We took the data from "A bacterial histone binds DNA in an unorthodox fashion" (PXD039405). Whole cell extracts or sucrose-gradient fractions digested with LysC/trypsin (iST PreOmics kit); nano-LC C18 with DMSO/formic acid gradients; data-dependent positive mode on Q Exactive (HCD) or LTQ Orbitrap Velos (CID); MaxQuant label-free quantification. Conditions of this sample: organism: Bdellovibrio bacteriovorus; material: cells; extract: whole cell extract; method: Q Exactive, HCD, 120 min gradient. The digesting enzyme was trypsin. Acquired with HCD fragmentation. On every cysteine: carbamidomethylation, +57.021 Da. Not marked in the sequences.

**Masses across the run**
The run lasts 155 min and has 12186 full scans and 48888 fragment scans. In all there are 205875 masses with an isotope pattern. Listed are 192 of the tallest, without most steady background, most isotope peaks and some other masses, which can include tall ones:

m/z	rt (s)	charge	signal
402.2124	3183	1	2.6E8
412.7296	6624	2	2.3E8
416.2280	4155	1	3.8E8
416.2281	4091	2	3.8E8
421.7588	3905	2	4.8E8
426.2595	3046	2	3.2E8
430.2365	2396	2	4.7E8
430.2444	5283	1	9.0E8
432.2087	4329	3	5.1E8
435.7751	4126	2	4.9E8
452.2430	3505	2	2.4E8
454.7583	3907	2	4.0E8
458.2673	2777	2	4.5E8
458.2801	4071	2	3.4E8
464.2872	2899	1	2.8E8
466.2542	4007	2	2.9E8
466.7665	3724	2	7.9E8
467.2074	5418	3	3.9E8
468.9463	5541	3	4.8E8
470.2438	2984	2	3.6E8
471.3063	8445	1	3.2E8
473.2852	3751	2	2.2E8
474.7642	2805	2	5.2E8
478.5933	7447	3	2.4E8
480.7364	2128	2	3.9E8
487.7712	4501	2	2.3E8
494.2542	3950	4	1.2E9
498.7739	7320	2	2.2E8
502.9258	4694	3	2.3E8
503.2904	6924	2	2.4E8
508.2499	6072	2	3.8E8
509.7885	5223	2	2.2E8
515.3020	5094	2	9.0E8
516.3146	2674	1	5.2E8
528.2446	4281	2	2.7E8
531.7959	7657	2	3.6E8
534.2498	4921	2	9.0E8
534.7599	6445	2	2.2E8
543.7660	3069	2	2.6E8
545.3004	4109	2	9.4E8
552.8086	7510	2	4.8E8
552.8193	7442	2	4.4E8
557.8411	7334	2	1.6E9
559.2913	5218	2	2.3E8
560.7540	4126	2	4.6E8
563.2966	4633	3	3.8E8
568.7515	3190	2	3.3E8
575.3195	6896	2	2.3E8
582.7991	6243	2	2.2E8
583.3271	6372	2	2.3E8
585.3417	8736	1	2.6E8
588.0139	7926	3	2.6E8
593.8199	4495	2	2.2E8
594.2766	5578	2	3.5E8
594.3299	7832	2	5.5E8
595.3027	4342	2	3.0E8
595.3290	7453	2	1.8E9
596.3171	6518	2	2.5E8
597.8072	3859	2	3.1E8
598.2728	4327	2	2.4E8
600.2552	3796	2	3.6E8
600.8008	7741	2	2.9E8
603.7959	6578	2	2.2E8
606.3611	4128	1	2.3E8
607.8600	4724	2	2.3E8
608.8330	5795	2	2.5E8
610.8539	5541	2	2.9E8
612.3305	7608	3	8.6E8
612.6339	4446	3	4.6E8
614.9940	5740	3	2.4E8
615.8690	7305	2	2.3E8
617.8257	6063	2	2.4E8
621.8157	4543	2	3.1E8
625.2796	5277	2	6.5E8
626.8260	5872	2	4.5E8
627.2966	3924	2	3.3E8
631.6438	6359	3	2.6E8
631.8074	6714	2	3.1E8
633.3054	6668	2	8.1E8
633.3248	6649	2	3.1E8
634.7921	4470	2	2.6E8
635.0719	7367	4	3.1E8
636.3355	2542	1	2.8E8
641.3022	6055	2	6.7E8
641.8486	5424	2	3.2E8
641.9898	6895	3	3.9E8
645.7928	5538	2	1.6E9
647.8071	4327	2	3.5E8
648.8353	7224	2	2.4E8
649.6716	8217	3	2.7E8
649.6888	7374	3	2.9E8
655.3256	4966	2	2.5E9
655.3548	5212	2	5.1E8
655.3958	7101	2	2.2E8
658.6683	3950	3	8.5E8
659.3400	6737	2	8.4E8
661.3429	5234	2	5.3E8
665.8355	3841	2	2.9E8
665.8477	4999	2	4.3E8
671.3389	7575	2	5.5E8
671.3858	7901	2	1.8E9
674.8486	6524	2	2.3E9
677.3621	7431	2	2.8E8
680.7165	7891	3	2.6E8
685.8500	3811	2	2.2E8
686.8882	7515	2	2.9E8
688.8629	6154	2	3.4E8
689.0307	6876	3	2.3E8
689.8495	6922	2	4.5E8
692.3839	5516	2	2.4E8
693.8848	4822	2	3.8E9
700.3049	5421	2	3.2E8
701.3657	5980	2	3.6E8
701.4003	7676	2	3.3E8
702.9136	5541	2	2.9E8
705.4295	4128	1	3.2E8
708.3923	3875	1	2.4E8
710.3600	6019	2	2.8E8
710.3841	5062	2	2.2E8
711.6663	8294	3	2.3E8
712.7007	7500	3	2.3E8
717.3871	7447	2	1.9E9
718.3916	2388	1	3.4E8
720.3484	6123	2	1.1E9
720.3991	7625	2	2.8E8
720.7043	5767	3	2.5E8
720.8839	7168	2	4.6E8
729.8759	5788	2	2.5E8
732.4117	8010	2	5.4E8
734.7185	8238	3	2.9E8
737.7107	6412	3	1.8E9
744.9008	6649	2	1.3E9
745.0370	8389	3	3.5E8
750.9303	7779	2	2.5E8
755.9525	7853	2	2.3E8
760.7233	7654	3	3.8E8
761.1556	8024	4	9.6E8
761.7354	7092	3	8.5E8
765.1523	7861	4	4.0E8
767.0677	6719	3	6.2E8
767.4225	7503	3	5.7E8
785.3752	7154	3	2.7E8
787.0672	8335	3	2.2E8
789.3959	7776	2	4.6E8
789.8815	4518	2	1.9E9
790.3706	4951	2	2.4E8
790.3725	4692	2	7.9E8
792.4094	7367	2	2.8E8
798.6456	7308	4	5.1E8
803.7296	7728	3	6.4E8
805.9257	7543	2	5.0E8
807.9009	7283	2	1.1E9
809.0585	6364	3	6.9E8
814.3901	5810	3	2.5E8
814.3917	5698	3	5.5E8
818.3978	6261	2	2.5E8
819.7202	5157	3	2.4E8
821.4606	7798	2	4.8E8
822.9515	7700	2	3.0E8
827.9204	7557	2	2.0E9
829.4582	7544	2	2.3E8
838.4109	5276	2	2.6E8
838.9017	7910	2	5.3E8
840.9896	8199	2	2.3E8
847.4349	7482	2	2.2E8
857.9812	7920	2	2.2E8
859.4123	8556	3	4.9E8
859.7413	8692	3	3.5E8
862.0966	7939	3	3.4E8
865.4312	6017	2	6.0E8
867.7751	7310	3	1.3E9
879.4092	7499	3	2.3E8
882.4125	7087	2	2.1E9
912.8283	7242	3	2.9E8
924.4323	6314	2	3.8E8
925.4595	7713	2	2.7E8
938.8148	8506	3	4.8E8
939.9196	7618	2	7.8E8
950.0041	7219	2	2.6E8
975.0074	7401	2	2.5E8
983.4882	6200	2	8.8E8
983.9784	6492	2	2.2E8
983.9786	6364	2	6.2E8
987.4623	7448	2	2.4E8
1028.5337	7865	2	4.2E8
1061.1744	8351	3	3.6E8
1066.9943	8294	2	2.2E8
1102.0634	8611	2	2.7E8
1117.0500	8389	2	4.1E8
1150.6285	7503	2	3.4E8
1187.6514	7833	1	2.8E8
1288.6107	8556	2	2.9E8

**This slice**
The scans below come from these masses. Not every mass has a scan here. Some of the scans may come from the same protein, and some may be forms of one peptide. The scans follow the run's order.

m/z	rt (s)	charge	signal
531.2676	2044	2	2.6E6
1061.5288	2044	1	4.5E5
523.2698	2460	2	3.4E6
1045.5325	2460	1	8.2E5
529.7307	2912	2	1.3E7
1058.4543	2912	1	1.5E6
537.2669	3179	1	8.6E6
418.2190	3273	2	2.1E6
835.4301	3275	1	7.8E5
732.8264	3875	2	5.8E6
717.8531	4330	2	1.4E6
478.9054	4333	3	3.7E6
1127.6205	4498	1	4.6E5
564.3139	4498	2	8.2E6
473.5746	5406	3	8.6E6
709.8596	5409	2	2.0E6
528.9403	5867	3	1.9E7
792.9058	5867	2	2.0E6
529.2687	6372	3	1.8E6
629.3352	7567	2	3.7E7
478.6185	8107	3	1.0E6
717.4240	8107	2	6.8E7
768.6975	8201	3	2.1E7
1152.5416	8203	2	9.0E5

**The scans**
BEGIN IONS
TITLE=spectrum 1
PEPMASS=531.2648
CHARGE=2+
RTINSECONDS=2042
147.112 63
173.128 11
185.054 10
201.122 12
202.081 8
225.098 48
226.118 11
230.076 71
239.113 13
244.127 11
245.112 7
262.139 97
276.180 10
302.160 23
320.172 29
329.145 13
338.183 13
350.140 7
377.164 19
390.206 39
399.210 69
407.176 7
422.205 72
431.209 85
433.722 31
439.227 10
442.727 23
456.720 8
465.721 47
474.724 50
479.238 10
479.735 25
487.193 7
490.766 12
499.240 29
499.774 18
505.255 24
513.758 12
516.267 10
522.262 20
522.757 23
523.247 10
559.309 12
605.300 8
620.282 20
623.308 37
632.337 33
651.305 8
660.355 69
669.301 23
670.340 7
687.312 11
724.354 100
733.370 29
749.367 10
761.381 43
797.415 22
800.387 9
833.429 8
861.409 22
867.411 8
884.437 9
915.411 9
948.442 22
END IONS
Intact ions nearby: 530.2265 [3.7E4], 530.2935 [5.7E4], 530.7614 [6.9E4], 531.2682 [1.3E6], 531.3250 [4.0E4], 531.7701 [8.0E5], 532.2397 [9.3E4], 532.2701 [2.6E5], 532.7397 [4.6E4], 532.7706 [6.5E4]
Peak annotations: 147.112 [y1]; 173.128 [a2]; 201.122 [b2]; 225.098 [internal SH]; 239.113 [internal HT]; 244.127 [y2-H2O]; 245.112 [y2-NH3]; 262.139 [y2]; 320.172 [b3-H2O]; 338.183 [b3]; 399.210 [y7-CH4SO++]; 422.205 [y7-H2O++]; 431.209 [y7++]; 439.227 [b4]; 442.727 [y8-CH4SO++]; 465.721 [y8-H2O++]; 474.724 [y8++]; 487.193 [internal HTTM[Oxidation]]; 522.262 [y4]; 522.757 [prec-NH3++]; 559.309 [y5-CH4SO]; 605.300 [y5-H2O]; 623.308 [y5]; 660.355 [y6-CH4SO]; 669.301 [b6-H2O]; 687.312 [b6]; 724.354 [y6]; 797.415 [y7-CH4SO]; 800.387 [b7]; 861.409 [y7]; 915.411 [b8]; 948.442 [y8]
Rank 1: LSHTTM[Oxidation]IDK
Match confidence: high, 90%

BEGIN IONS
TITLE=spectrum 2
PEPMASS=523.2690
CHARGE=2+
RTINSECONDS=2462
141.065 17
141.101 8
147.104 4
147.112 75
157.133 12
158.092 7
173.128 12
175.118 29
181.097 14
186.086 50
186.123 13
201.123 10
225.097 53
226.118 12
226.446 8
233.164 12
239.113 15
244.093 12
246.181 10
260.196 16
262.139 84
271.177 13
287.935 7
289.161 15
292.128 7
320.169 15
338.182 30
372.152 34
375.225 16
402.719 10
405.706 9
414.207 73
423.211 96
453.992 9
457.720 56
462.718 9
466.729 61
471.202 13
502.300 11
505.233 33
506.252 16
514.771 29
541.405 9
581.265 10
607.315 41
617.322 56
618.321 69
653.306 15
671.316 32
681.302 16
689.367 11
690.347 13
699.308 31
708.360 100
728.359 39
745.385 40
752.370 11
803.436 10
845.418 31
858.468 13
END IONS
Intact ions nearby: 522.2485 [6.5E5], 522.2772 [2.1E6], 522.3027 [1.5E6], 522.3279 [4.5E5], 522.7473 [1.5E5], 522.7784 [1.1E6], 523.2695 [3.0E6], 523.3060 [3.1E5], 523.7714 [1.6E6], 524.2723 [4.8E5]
Against scan 1, this peptide measures about 15.99 Da lighter. The peaks in common include that scan's b2, b3, y1 and y2. Moved by the same mass, divided by the ion's charge: that scan's b6 to 671.316, y5 to 607.315, y6 to 708.360, y7 to 845.418, y7++ to 423.211.
Peak annotations: 147.112 [y1]; 173.128 [a2]; 201.123 [b2]; 225.097 [internal SH]; 239.113 [internal HT]; 262.139 [y2]; 320.169 [b3-H2O]; 338.182 [b3]; 375.225 [y3]; 414.207 [y7-H2O++]; 423.211 [y7++]; 457.720 [y8-H2O++]; 466.729 [y8++]; 471.202 [internal HTTM]; 607.315 [y5]; 653.306 [b6-H2O]; 671.316 [b6]; 690.347 [y6-H2O]; 708.360 [y6]; 845.418 [y7]
Rank 1: LSHTTMIDK
Match confidence: very high, 99%
Likely co-fragmented peptide: GGALQDQQVK (2+), giving 186.086 [b3]; 246.181 [y2]; 502.300 [y4]; 617.322 [y5]; 745.385 [y6]; 858.468 [y7]

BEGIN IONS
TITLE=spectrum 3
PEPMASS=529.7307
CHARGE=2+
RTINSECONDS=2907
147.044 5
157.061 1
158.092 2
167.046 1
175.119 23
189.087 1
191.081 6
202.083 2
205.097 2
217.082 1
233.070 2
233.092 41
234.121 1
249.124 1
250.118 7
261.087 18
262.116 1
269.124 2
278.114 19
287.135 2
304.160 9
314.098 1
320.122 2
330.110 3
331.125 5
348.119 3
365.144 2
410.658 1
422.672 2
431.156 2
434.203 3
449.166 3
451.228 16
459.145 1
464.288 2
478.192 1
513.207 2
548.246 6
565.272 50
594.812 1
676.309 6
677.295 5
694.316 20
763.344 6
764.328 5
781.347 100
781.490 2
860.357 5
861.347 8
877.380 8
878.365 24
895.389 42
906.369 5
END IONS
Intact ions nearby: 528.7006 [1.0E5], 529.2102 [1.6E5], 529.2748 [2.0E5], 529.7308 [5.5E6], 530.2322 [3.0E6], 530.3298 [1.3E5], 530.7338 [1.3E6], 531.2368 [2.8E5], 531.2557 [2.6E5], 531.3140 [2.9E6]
Peak annotations: 158.092 [y1-NH3]; 175.119 [y1]; 189.087 [internal SE-CO]; 202.083 [internal NS]; 217.082 [internal SE]; 250.118 [a2]; 261.087 [b2-NH3]; 262.116 [internal NF]; 278.114 [b2]; 287.135 [y2-NH3]; 304.160 [y2]; 331.125 [internal NSE]; 348.119 [b3-NH3]; 365.144 [b3]; 434.203 [y3-NH3]; 451.228 [y3]; 478.192 [internal SENF]; 548.246 [y4-NH3]; 565.272 [y4]; 676.309 [y5-H2O]; 677.295 [y5-NH3]; 694.316 [y5]; 763.344 [y6-H2O]; 764.328 [y6-NH3]; 781.347 [y6]; 877.380 [y7-H2O]; 878.365 [y7-NH3]; 895.389 [y7]
Rank 1: YNSENFER
Match confidence: very high, 99%

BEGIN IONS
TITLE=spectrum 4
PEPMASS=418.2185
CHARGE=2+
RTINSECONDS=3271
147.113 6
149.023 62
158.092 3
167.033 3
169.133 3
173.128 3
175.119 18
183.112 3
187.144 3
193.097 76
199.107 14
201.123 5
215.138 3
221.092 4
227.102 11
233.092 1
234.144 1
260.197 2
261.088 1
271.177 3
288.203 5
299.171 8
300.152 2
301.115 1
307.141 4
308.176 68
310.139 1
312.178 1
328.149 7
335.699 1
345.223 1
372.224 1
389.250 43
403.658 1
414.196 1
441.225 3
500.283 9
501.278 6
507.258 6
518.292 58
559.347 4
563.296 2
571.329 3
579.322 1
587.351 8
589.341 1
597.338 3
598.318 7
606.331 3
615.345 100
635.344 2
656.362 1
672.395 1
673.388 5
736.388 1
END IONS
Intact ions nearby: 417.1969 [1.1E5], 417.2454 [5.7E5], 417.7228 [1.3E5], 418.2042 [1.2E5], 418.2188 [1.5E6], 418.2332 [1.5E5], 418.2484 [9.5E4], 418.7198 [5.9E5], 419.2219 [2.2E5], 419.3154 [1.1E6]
Peak annotations: 158.092 [y1-NH3]; 175.119 [y1]; 187.144 [internal TL-CO]; 193.097 [a2]; 199.107 [internal PE-CO]; 215.138 [internal TL]; 221.092 [b2]; 227.102 [internal PE]; 271.177 [y2-NH3]; 288.203 [y2]; 299.171 [y5-H2O++]; 308.176 [y5++]; 310.139 [internal PET-H2O]; 328.149 [internal PET]; 372.224 [y3-NH3]; 389.250 [y3]; 500.283 [y4-H2O]; 518.292 [y4]; 597.338 [y5-H2O]; 598.318 [y5-NH3]; 615.345 [y5]
Rank 1: GYPETLR
Match confidence: very high, 99%

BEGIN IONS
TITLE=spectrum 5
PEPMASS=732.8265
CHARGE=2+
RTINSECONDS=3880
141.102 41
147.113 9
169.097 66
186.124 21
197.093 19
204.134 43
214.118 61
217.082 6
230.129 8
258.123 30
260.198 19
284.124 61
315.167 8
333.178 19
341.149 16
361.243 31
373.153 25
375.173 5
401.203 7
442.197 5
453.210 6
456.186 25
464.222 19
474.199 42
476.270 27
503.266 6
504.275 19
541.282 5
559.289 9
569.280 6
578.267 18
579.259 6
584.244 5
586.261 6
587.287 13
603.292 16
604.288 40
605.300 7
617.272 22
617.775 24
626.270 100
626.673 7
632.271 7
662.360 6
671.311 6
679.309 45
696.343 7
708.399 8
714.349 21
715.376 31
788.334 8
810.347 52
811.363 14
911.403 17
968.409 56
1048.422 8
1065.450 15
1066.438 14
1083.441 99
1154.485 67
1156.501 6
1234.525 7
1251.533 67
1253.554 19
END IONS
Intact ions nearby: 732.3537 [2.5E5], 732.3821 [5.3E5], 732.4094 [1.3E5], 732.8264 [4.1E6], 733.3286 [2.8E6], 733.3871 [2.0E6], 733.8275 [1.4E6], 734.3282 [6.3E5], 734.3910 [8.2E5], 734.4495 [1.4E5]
Peak annotations: 141.102 [internal PA-CO]; 147.113 [y1]; 169.097 [internal PA]; 186.124 [a2]; 197.093 [b2-NH3]; 204.134 [y2]; 214.118 [b2]; 284.124 [internal PAD]; 315.167 [y3-H2O]; 333.178 [y3]; 464.222 [y4]; 578.267 [y5]; 617.272 [y12-H2O++]; 617.775 [y12-H2O++ M+1]; 626.270 [y12++]; 679.309 [y6]; 810.347 [y7]; 911.403 [y8]; 968.409 [y9]; 1065.450 [y10-H2O]; 1083.441 [y10]; 1154.485 [y11]; 1234.525 [y12-NH3]; 1251.533 [y12]
Rank 1: VNPADGTMTNMEGK
Match confidence: very high, 99%

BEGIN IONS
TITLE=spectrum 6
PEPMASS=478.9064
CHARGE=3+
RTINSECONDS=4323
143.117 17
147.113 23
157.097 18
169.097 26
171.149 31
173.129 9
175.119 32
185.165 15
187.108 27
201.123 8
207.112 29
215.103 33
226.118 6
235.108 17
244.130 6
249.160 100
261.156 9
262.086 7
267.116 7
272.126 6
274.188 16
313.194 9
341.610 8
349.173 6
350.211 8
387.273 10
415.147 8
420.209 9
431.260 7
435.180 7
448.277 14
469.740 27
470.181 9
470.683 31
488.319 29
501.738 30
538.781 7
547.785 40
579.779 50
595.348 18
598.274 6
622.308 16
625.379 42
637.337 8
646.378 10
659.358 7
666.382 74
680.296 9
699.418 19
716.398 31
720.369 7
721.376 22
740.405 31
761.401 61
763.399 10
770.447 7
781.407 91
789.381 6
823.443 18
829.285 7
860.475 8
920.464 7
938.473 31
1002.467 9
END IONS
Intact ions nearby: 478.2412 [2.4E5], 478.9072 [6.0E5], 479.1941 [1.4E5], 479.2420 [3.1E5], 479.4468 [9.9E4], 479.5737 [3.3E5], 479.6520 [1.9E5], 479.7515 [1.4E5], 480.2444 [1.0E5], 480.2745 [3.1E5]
Peak annotations: 175.119 [y1]; 249.160 [a2]; 272.126 [internal GVD]; 274.188 [y2]; 313.194 [y5++]; 387.273 [y3]; 469.740 [y8-CH4SO++]; 488.319 [y4]; 501.738 [y8++]; 547.785 [y10-CH4SO++]; 579.779 [y10++]; 625.379 [y5]; 740.405 [y6]; 823.443 [y7-CH4SO]; 938.473 [y8-CH4SO]; 1002.467 [y8]
Rank 1: YIGVDM[Oxidation]DHTLVR
Match confidence: very high, 99%

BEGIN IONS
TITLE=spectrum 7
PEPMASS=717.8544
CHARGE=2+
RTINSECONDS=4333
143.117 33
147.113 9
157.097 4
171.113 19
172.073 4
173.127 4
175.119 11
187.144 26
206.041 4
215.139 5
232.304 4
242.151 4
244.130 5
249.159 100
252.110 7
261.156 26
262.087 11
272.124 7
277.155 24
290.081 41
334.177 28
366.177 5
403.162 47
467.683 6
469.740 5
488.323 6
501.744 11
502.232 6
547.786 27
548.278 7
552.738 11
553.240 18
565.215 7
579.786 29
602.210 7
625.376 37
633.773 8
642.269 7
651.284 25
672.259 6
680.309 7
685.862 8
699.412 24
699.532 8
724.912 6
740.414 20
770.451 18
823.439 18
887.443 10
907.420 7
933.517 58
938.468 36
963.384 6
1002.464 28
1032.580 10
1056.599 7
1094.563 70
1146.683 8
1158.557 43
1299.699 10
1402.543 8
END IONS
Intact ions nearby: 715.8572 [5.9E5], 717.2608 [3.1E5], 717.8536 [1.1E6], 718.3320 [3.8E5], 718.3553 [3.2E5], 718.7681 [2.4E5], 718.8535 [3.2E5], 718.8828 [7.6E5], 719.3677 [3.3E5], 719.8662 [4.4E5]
The same neutral mass as scan 6, in a different charge state and at about the same time. Shared peaks include that scan's y1, y4, y5, y6, y8, y8++ and y10++.
Peak annotations: 175.119 [y1]; 249.159 [a2]; 272.124 [internal GVD]; 277.155 [b2]; 334.177 [b3]; 469.740 [y8-CH4SO++]; 488.323 [y4]; 501.744 [y8++]; 547.786 [y10-CH4SO++]; 548.278 [b5]; 579.786 [y10++]; 625.376 [y5]; 685.862 [prec-CH4SO++]; 740.414 [y6]; 823.439 [y7-CH4SO]; 887.443 [y7]; 938.468 [y8-CH4SO]; 1002.464 [y8]; 1094.563 [y10-CH4SO]; 1158.557 [y10]
Rank 1: YIGVDM[Oxidation]DHTLVR
Match confidence: very high, 99%

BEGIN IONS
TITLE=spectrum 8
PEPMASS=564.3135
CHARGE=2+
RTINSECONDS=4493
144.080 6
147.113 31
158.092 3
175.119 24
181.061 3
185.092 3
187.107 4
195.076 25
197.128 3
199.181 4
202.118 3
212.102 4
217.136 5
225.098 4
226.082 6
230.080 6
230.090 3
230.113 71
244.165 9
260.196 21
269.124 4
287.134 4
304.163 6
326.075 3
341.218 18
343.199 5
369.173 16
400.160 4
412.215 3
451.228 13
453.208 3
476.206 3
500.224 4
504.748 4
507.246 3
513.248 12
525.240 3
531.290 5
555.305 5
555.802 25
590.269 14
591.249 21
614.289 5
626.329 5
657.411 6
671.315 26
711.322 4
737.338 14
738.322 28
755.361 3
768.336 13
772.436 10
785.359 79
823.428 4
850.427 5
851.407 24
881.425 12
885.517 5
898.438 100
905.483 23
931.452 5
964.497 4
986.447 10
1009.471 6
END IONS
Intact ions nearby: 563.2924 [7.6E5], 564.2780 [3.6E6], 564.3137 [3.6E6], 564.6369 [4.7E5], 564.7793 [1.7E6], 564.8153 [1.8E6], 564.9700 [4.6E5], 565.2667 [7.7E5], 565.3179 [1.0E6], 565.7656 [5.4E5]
Peak annotations: 147.113 [y1]; 225.098 [b2-H2O]; 226.082 [b2-NH3]; 260.196 [y2]; 369.173 [b6-H2O++]; 400.160 [internal DHF]; 453.208 [b4-H2O]; 513.248 [internal LDHF]; 555.305 [prec-H2O++]; 555.802 [prec-NH3++]; 590.269 [b5-H2O]; 591.249 [b5-NH3]; 657.411 [y5]; 737.338 [b6-H2O]; 738.322 [b6-NH3]; 755.361 [b6]; 772.436 [y6]; 850.427 [b7-H2O]; 851.407 [b7-NH3]; 885.517 [y7]; 964.497 [b8-NH3]
Rank 1: QNLDHFIIK
Match confidence: very high, 99%
Likely co-fragmented peptide: TQINGYFER (2+), giving 175.119 [y1]; 230.113 [b2]; 304.163 [y2]; 343.199 [b3]; 451.228 [y3]; 614.289 [y4]; 671.315 [y5]; 785.359 [y6]; 898.438 [y7]

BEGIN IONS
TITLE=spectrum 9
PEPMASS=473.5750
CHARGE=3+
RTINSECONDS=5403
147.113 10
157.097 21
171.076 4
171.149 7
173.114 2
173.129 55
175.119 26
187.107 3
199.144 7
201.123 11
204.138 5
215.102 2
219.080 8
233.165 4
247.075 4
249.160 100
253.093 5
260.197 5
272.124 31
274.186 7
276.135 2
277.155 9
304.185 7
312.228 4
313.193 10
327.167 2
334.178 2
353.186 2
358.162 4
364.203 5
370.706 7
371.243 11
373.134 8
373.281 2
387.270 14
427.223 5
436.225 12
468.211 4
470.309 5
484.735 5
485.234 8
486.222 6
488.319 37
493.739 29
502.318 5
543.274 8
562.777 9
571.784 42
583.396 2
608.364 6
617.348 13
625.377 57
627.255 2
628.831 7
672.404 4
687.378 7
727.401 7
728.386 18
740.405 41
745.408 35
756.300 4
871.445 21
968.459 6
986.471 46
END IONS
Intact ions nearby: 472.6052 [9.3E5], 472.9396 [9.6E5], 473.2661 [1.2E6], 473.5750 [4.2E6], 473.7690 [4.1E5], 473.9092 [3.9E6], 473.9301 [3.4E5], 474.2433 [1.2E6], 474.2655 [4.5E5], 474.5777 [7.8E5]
Against scan 7, this peptide measures about 15.99 Da lighter. The peaks in common include scan 7's b2, b3, y1, y4, y5 and y6. Moved by the same mass, divided by the ion's charge: that scan's y7 to 871.445, y8 to 986.471, y8++ to 493.739, y10++ to 571.784.
Peak annotations: 157.097 [internal GV]; 175.119 [y1]; 187.107 [internal VD-CO]; 215.102 [internal VD]; 219.080 [internal DM-CO]; 247.075 [internal DM]; 249.160 [a2]; 253.093 [internal DH]; 272.124 [internal GVD]; 274.186 [y2]; 277.155 [b2]; 304.185 [y5-H2O++]; 313.193 [y5++]; 334.178 [b3]; 370.706 [y6++]; 387.270 [y3]; 427.223 [y7-H2O++]; 436.225 [y7++]; 470.309 [y4-H2O]; 484.735 [y8-H2O++]; 488.319 [y4]; 493.739 [y8++]; 543.274 [y9++]; 562.777 [y10-H2O++]; 571.784 [y10++]; 625.377 [y5]; 740.405 [y6]; 871.445 [y7]; 968.459 [y8-H2O]; 986.471 [y8]
Rank 1: YIGVDMDHTLVR
Match confidence: very high, 99%

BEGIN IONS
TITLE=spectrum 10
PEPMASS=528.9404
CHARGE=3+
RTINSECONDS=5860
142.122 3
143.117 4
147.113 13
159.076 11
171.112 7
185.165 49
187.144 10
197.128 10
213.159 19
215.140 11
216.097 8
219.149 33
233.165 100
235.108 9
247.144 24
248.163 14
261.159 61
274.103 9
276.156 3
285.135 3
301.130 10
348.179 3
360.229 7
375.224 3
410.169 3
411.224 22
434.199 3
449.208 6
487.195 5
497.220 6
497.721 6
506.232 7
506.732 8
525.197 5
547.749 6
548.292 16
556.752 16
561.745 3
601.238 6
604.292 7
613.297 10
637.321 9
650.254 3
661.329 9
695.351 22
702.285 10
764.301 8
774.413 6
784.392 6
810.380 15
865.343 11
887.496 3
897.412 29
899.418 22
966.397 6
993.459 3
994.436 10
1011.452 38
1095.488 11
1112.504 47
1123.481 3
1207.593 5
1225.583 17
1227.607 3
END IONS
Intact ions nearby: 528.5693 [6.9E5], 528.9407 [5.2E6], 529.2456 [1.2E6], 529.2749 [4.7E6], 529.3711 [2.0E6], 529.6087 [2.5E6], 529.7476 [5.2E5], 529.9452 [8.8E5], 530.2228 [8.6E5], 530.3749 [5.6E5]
Peak annotations: 147.113 [y1]; 185.165 [internal VL-CO]; 187.144 [internal LT-CO]; 197.128 [internal LT-H2O]; 213.159 [internal VL]; 215.140 [internal LT]; 216.097 [internal TN]; 219.149 [internal FV-CO]; 233.165 [a2]; 247.144 [internal FV]; 248.163 [y2]; 261.159 [b2]; 285.135 [internal FH]; 301.130 [internal HY]; 348.179 [y5++]; 360.229 [b3]; 411.224 [y3]; 449.208 [y7++]; 487.195 [internal SDFH]; 497.220 [y8-H2O++]; 497.721 [y8-NH3++]; 506.232 [y8++]; 506.732 [y8++ M+1]; 547.749 [y9-H2O++]; 548.292 [y4]; 556.752 [y9++]; 604.292 [y10-H2O++]; 613.297 [y10++]; 695.351 [y5]; 810.380 [y6]; 897.412 [y7]; 994.436 [y8-NH3]; 1011.452 [y8]; 1095.488 [y9-NH3]; 1112.504 [y9]; 1225.583 [y10]
Rank 1: IFVLTNSDFHYTK
Match confidence: very high, 99%

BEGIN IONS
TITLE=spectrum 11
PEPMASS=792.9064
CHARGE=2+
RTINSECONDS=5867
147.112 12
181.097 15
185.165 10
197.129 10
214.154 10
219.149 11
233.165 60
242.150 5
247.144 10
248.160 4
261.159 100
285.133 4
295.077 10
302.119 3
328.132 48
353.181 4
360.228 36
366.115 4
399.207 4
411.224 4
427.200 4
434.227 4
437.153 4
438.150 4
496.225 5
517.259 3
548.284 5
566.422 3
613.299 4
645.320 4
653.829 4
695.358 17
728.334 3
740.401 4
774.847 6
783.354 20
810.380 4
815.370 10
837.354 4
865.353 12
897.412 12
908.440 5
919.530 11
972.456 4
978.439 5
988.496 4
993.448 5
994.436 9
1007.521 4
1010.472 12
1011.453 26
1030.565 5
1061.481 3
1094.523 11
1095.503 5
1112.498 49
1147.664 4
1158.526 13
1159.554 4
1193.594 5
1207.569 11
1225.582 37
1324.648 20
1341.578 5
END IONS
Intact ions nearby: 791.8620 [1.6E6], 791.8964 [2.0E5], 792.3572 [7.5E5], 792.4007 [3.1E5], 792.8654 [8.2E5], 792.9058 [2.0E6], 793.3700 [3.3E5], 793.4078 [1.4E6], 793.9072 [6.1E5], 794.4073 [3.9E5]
Same neutral mass as scan 10, at another charge and at about the same time. Recurring here: that scan's y4, y5, y6, y7, y8, y9, y10 and y10++.
Peak annotations: 147.112 [y1]; 219.149 [internal FV-CO]; 233.165 [a2]; 247.144 [internal FV]; 248.160 [y2]; 261.159 [b2]; 285.133 [internal FH]; 360.228 [b3]; 411.224 [y3]; 548.284 [y4]; 613.299 [y10++]; 653.829 [y11-H2O++]; 695.358 [y5]; 810.380 [y6]; 897.412 [y7]; 993.448 [y8-H2O]; 994.436 [y8-NH3]; 1011.453 [y8]; 1112.498 [y9]; 1207.569 [y10-H2O]; 1225.582 [y10]; 1324.648 [y11]
Rank 1: IFVLTNSDFHYTK
Match confidence: very high, 99%

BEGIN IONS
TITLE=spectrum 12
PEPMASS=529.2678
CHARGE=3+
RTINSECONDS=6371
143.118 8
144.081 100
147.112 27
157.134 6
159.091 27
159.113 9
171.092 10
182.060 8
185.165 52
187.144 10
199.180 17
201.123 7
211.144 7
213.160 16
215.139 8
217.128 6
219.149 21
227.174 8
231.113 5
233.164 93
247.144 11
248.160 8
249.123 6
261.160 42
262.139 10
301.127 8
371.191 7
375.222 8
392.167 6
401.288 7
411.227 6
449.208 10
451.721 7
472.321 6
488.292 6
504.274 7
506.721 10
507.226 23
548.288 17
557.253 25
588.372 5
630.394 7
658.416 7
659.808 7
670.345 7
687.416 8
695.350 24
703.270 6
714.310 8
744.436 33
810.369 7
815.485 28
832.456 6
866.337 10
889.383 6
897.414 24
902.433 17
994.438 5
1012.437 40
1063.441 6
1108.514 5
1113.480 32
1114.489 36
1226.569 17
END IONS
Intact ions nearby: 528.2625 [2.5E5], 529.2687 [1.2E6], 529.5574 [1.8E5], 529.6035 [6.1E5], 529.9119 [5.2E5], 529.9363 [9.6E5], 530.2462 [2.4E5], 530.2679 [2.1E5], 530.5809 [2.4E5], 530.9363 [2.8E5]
Relative to scan 10, this peptide measures about 0.98 Da heavier. The peaks in common include scan 10's b2, y1, y2, y3, y4, y5, y7 and y7++. Shifted by that mass, divided by the ion's charge: that scan's y8 to 1012.437, y8++ to 506.721, y9 to 1113.480, y10 to 1226.569.
Peak annotations: 147.112 [y1]; 233.164 [a2]; 248.160 [y2]; 261.160 [b2]; 411.227 [y3]; 449.208 [y7++]; 506.721 [y8++]; 548.288 [y4]; 695.350 [y5]; 897.414 [y7]; 1012.437 [y8]; 1113.480 [y9]; 1114.489 [y9 M+1]; 1226.569 [y10]
Rank 1: IFVLTN[Deamidated]SDFHYTK
Match confidence: very high, 99%

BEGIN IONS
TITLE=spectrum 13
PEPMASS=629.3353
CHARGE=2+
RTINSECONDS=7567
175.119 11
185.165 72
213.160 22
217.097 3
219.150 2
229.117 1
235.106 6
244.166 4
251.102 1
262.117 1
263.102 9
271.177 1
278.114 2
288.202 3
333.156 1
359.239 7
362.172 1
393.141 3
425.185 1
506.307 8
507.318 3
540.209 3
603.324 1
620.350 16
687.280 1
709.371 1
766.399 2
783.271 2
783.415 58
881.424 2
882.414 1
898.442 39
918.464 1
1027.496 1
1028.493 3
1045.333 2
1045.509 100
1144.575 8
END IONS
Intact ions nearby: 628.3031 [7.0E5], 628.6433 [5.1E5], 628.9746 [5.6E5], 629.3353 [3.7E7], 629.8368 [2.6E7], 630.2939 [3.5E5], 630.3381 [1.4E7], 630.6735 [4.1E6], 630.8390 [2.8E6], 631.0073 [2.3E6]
Peak annotations: 175.119 [y1]; 185.165 [a2]; 213.160 [b2]; 235.106 [internal FD-CO]; 262.117 [internal NF]; 263.102 [internal FD]; 271.177 [y2-NH3]; 278.114 [internal YN]; 288.202 [y2]; 333.156 [internal NFA]; 359.239 [y3]; 362.172 [internal VFD]; 393.141 [internal DYN]; 425.185 [internal YNF]; 506.307 [y4]; 540.209 [internal FDYN]; 603.324 [y5-NH3]; 620.350 [y5]; 783.415 [y6]; 881.424 [b7-H2O]; 898.442 [y7]; 1027.496 [y8-H2O]; 1045.509 [y8]; 1144.575 [y9]
Rank 1: LVFDYNFAIR
Match confidence: very high, 99%

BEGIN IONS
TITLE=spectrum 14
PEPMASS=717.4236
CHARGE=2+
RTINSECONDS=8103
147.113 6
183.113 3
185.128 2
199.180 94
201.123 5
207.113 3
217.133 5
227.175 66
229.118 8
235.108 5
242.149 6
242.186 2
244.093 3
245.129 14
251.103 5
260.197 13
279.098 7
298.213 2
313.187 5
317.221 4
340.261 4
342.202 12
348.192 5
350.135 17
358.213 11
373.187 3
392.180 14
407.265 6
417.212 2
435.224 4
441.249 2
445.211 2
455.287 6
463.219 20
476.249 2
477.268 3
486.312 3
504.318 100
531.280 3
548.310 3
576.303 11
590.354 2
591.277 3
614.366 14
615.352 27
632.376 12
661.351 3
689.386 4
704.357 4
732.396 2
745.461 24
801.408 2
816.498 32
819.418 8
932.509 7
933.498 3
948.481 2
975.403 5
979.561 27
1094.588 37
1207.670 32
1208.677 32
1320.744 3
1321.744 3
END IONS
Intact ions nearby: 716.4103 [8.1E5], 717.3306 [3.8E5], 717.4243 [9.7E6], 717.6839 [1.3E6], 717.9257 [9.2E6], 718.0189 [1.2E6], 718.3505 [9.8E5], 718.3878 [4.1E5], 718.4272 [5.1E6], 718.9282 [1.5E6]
Peak annotations: 147.113 [y1]; 185.128 [internal AI]; 199.180 [a2]; 201.123 [internal LD-CO]; 207.113 [internal YA-CO]; 217.133 [internal PF-CO]; 227.175 [b2]; 229.118 [internal LD]; 235.108 [internal YA]; 242.149 [internal IQ]; 242.186 [y2-H2O]; 245.129 [internal PF]; 251.103 [internal DY-CO]; 260.197 [y2]; 279.098 [internal DY]; 313.187 [internal AIQ]; 340.261 [b3]; 342.202 [internal LLD]; 348.192 [internal YAI]; 350.135 [internal DYA]; 358.213 [internal PFL]; 373.187 [internal QPF]; 392.180 [internal LDY]; 407.265 [y3]; 455.287 [b4]; 463.219 [internal LDYA]; 476.249 [internal YAIQ]; 504.318 [y4]; 615.352 [y5-NH3]; 632.376 [y5]; 689.386 [b6]; 745.461 [y6]; 816.498 [y7]; 979.561 [y8]; 1094.588 [y9]; 1207.670 [y10]; 1208.677 [y10 M+1]
Rank 1: LLLDYAIQPFLK
Match confidence: very high, 99%
Likely co-fragmented peptide: AGDVEM[Oxidation]LQDMILSATNEAVK (3+), giving 244.093 [b3]; 317.221 [y3]; 661.351 [y6]; 819.418 [y8]; 932.509 [y9]; 975.403 [b9]

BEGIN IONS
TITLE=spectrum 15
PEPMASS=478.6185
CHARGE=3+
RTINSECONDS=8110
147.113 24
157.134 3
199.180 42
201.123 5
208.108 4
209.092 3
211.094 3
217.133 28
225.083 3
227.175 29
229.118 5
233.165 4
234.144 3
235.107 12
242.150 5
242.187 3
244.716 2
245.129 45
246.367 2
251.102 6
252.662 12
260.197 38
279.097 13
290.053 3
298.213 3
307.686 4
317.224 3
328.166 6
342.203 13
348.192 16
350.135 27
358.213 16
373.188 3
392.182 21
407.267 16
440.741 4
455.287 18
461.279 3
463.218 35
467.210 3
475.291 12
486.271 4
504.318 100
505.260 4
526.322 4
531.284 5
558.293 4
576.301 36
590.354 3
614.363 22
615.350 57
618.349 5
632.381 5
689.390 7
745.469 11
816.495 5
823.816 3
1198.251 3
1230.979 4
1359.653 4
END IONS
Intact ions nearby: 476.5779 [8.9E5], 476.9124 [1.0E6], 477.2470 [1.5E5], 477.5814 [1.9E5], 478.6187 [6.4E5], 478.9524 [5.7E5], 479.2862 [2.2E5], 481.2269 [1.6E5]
Same neutral mass as scan 14, at another charge and at about the same time. Recurring here: scan 14's b6, y1, y2, y3, y4, y5, y6 and y7.
Peak annotations: 147.113 [y1]; 199.180 [a2]; 201.123 [internal LD-CO]; 217.133 [internal PF-CO]; 227.175 [b2]; 229.118 [internal LD]; 235.107 [internal YA]; 242.150 [internal IQ]; 242.187 [y2-H2O]; 245.129 [internal PF]; 251.102 [internal DY-CO]; 252.662 [y4++]; 260.197 [y2]; 279.097 [internal DY]; 342.203 [internal LLD]; 348.192 [internal YAI]; 350.135 [internal DYA]; 358.213 [internal PFL]; 373.188 [internal QPF]; 392.182 [internal LDY]; 407.267 [y3]; 455.287 [b4]; 463.218 [internal LDYA]; 486.271 [internal IQPF]; 504.318 [y4]; 590.354 [a5]; 615.350 [y5-NH3]; 618.349 [b5]; 632.381 [y5]; 689.390 [b6]; 745.469 [y6]; 816.495 [y7]
Rank 1: LLLDYAIQPFLK
Match confidence: very high, 99%

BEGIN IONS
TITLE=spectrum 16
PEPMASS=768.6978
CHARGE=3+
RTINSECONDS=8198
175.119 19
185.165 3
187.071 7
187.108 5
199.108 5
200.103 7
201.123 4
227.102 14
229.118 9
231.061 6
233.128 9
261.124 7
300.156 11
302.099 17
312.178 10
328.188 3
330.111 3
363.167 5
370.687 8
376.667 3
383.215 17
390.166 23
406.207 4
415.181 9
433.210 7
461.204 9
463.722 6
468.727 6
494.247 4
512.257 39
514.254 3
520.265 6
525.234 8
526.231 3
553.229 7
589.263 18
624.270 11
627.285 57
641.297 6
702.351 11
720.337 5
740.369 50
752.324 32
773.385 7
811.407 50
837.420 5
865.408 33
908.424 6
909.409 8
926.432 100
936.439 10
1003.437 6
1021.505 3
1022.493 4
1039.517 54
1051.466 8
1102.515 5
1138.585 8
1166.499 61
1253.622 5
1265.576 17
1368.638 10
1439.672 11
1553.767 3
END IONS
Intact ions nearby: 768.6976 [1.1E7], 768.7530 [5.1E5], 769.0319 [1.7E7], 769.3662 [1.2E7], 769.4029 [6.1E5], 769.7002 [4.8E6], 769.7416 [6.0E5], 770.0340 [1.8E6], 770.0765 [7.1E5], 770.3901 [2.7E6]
Peak annotations: 175.119 [y1]; 187.071 [internal AD]; 199.108 [internal PE-CO]; 200.103 [internal AQ]; 201.123 [internal LD-CO]; 227.102 [internal PE]; 229.118 [internal LD]; 231.061 [internal DD]; 233.128 [a2]; 261.124 [b2]; 300.156 [internal IAD]; 302.099 [internal ADD]; 312.178 [y2]; 328.188 [internal DVL]; 363.167 [internal YAQ]; 370.687 [y6++]; 383.215 [y3]; 390.166 [b3]; 406.207 [y7++]; 415.181 [internal IADD]; 461.204 [internal PEYA]; 463.722 [y8++]; 494.247 [y4-H2O]; 512.257 [y4]; 520.265 [y9++]; 525.234 [a4]; 553.229 [b4]; 589.263 [internal PEYAQ]; 624.270 [b5]; 627.285 [y5]; 702.351 [internal PEYAQI]; 720.337 [y13++]; 740.369 [y6]; 752.324 [b6]; 811.407 [y7]; 865.408 [b7]; 908.424 [y8-H2O]; 909.409 [y8-NH3]; 926.432 [y8]; 936.439 [b8]; 1021.505 [y9-H2O]; 1022.493 [y18++]; 1039.517 [y9]; 1051.466 [b9]; 1138.585 [y10]; 1166.499 [b10]; 1253.622 [y11]; 1265.576 [b11]; 1368.638 [y12]; 1439.672 [y13]
Rank 1: YPEYAQIADDVLDALDEAHR
Match confidence: high, 85%
Next best: PYEYAQIADDVLDALDEAHR (very low, 15%)
The order of two neighbouring residues is in doubt.

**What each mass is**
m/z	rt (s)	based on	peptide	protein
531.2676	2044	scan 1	LSHTTM[Oxidation]IDK	5'-nucleotidase (Q6MHJ1)
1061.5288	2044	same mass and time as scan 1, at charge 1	LSHTTM[Oxidation]IDK	5'-nucleotidase (Q6MHJ1)
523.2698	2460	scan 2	LSHTTMIDK	5'-nucleotidase (Q6MHJ1)
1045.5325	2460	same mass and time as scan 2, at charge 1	LSHTTMIDK	5'-nucleotidase (Q6MHJ1)
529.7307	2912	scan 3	YNSENFER	5'-nucleotidase (Q6MHJ1)
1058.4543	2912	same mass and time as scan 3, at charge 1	YNSENFER	5'-nucleotidase (Q6MHJ1)
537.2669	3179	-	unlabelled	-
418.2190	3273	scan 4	GYPETLR	5'-nucleotidase (Q6MHJ1)
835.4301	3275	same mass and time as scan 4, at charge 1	GYPETLR	5'-nucleotidase (Q6MHJ1)
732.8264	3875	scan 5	VNPADGTMTNMEGK	5'-nucleotidase (Q6MHJ1)
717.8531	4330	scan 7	YIGVDM[Oxidation]DHTLVR	5'-nucleotidase (Q6MHJ1)
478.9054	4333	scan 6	YIGVDM[Oxidation]DHTLVR	5'-nucleotidase (Q6MHJ1)
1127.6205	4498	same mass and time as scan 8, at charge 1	QNLDHFIIK	5'-nucleotidase (Q6MHJ1)
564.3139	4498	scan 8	QNLDHFIIK	5'-nucleotidase (Q6MHJ1)
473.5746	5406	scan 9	YIGVDMDHTLVR	5'-nucleotidase (Q6MHJ1)
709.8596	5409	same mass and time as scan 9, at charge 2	YIGVDMDHTLVR	5'-nucleotidase (Q6MHJ1)
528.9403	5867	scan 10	IFVLTNSDFHYTK	5'-nucleotidase (Q6MHJ1)
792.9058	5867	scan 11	IFVLTNSDFHYTK	5'-nucleotidase (Q6MHJ1)
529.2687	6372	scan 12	IFVLTN[Deamidated]SDFHYTK	5'-nucleotidase (Q6MHJ1)
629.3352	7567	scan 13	LVFDYNFAIR	5'-nucleotidase (Q6MHJ1)
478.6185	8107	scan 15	LLLDYAIQPFLK	5'-nucleotidase (Q6MHJ1)
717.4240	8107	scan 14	LLLDYAIQPFLK	5'-nucleotidase (Q6MHJ1)
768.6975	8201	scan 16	YPEYAQIADDVLDALDEAHR	5'-nucleotidase (Q6MHJ1)
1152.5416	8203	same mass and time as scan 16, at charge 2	YPEYAQIADDVLDALDEAHR	5'-nucleotidase (Q6MHJ1)

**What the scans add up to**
- Scans 1, 2, 3, 4, 5, 6, 7, 8, 9, 10, 11, 12, 13, 14, 15 and 16: 10 peptides of 5'-nucleotidase (Bd3551, Q6MHJ1). These scans cover residues 18-46, 51-57, 59-68, 149-168, 178-186, 204-228 and 259-272 of its 457 residues.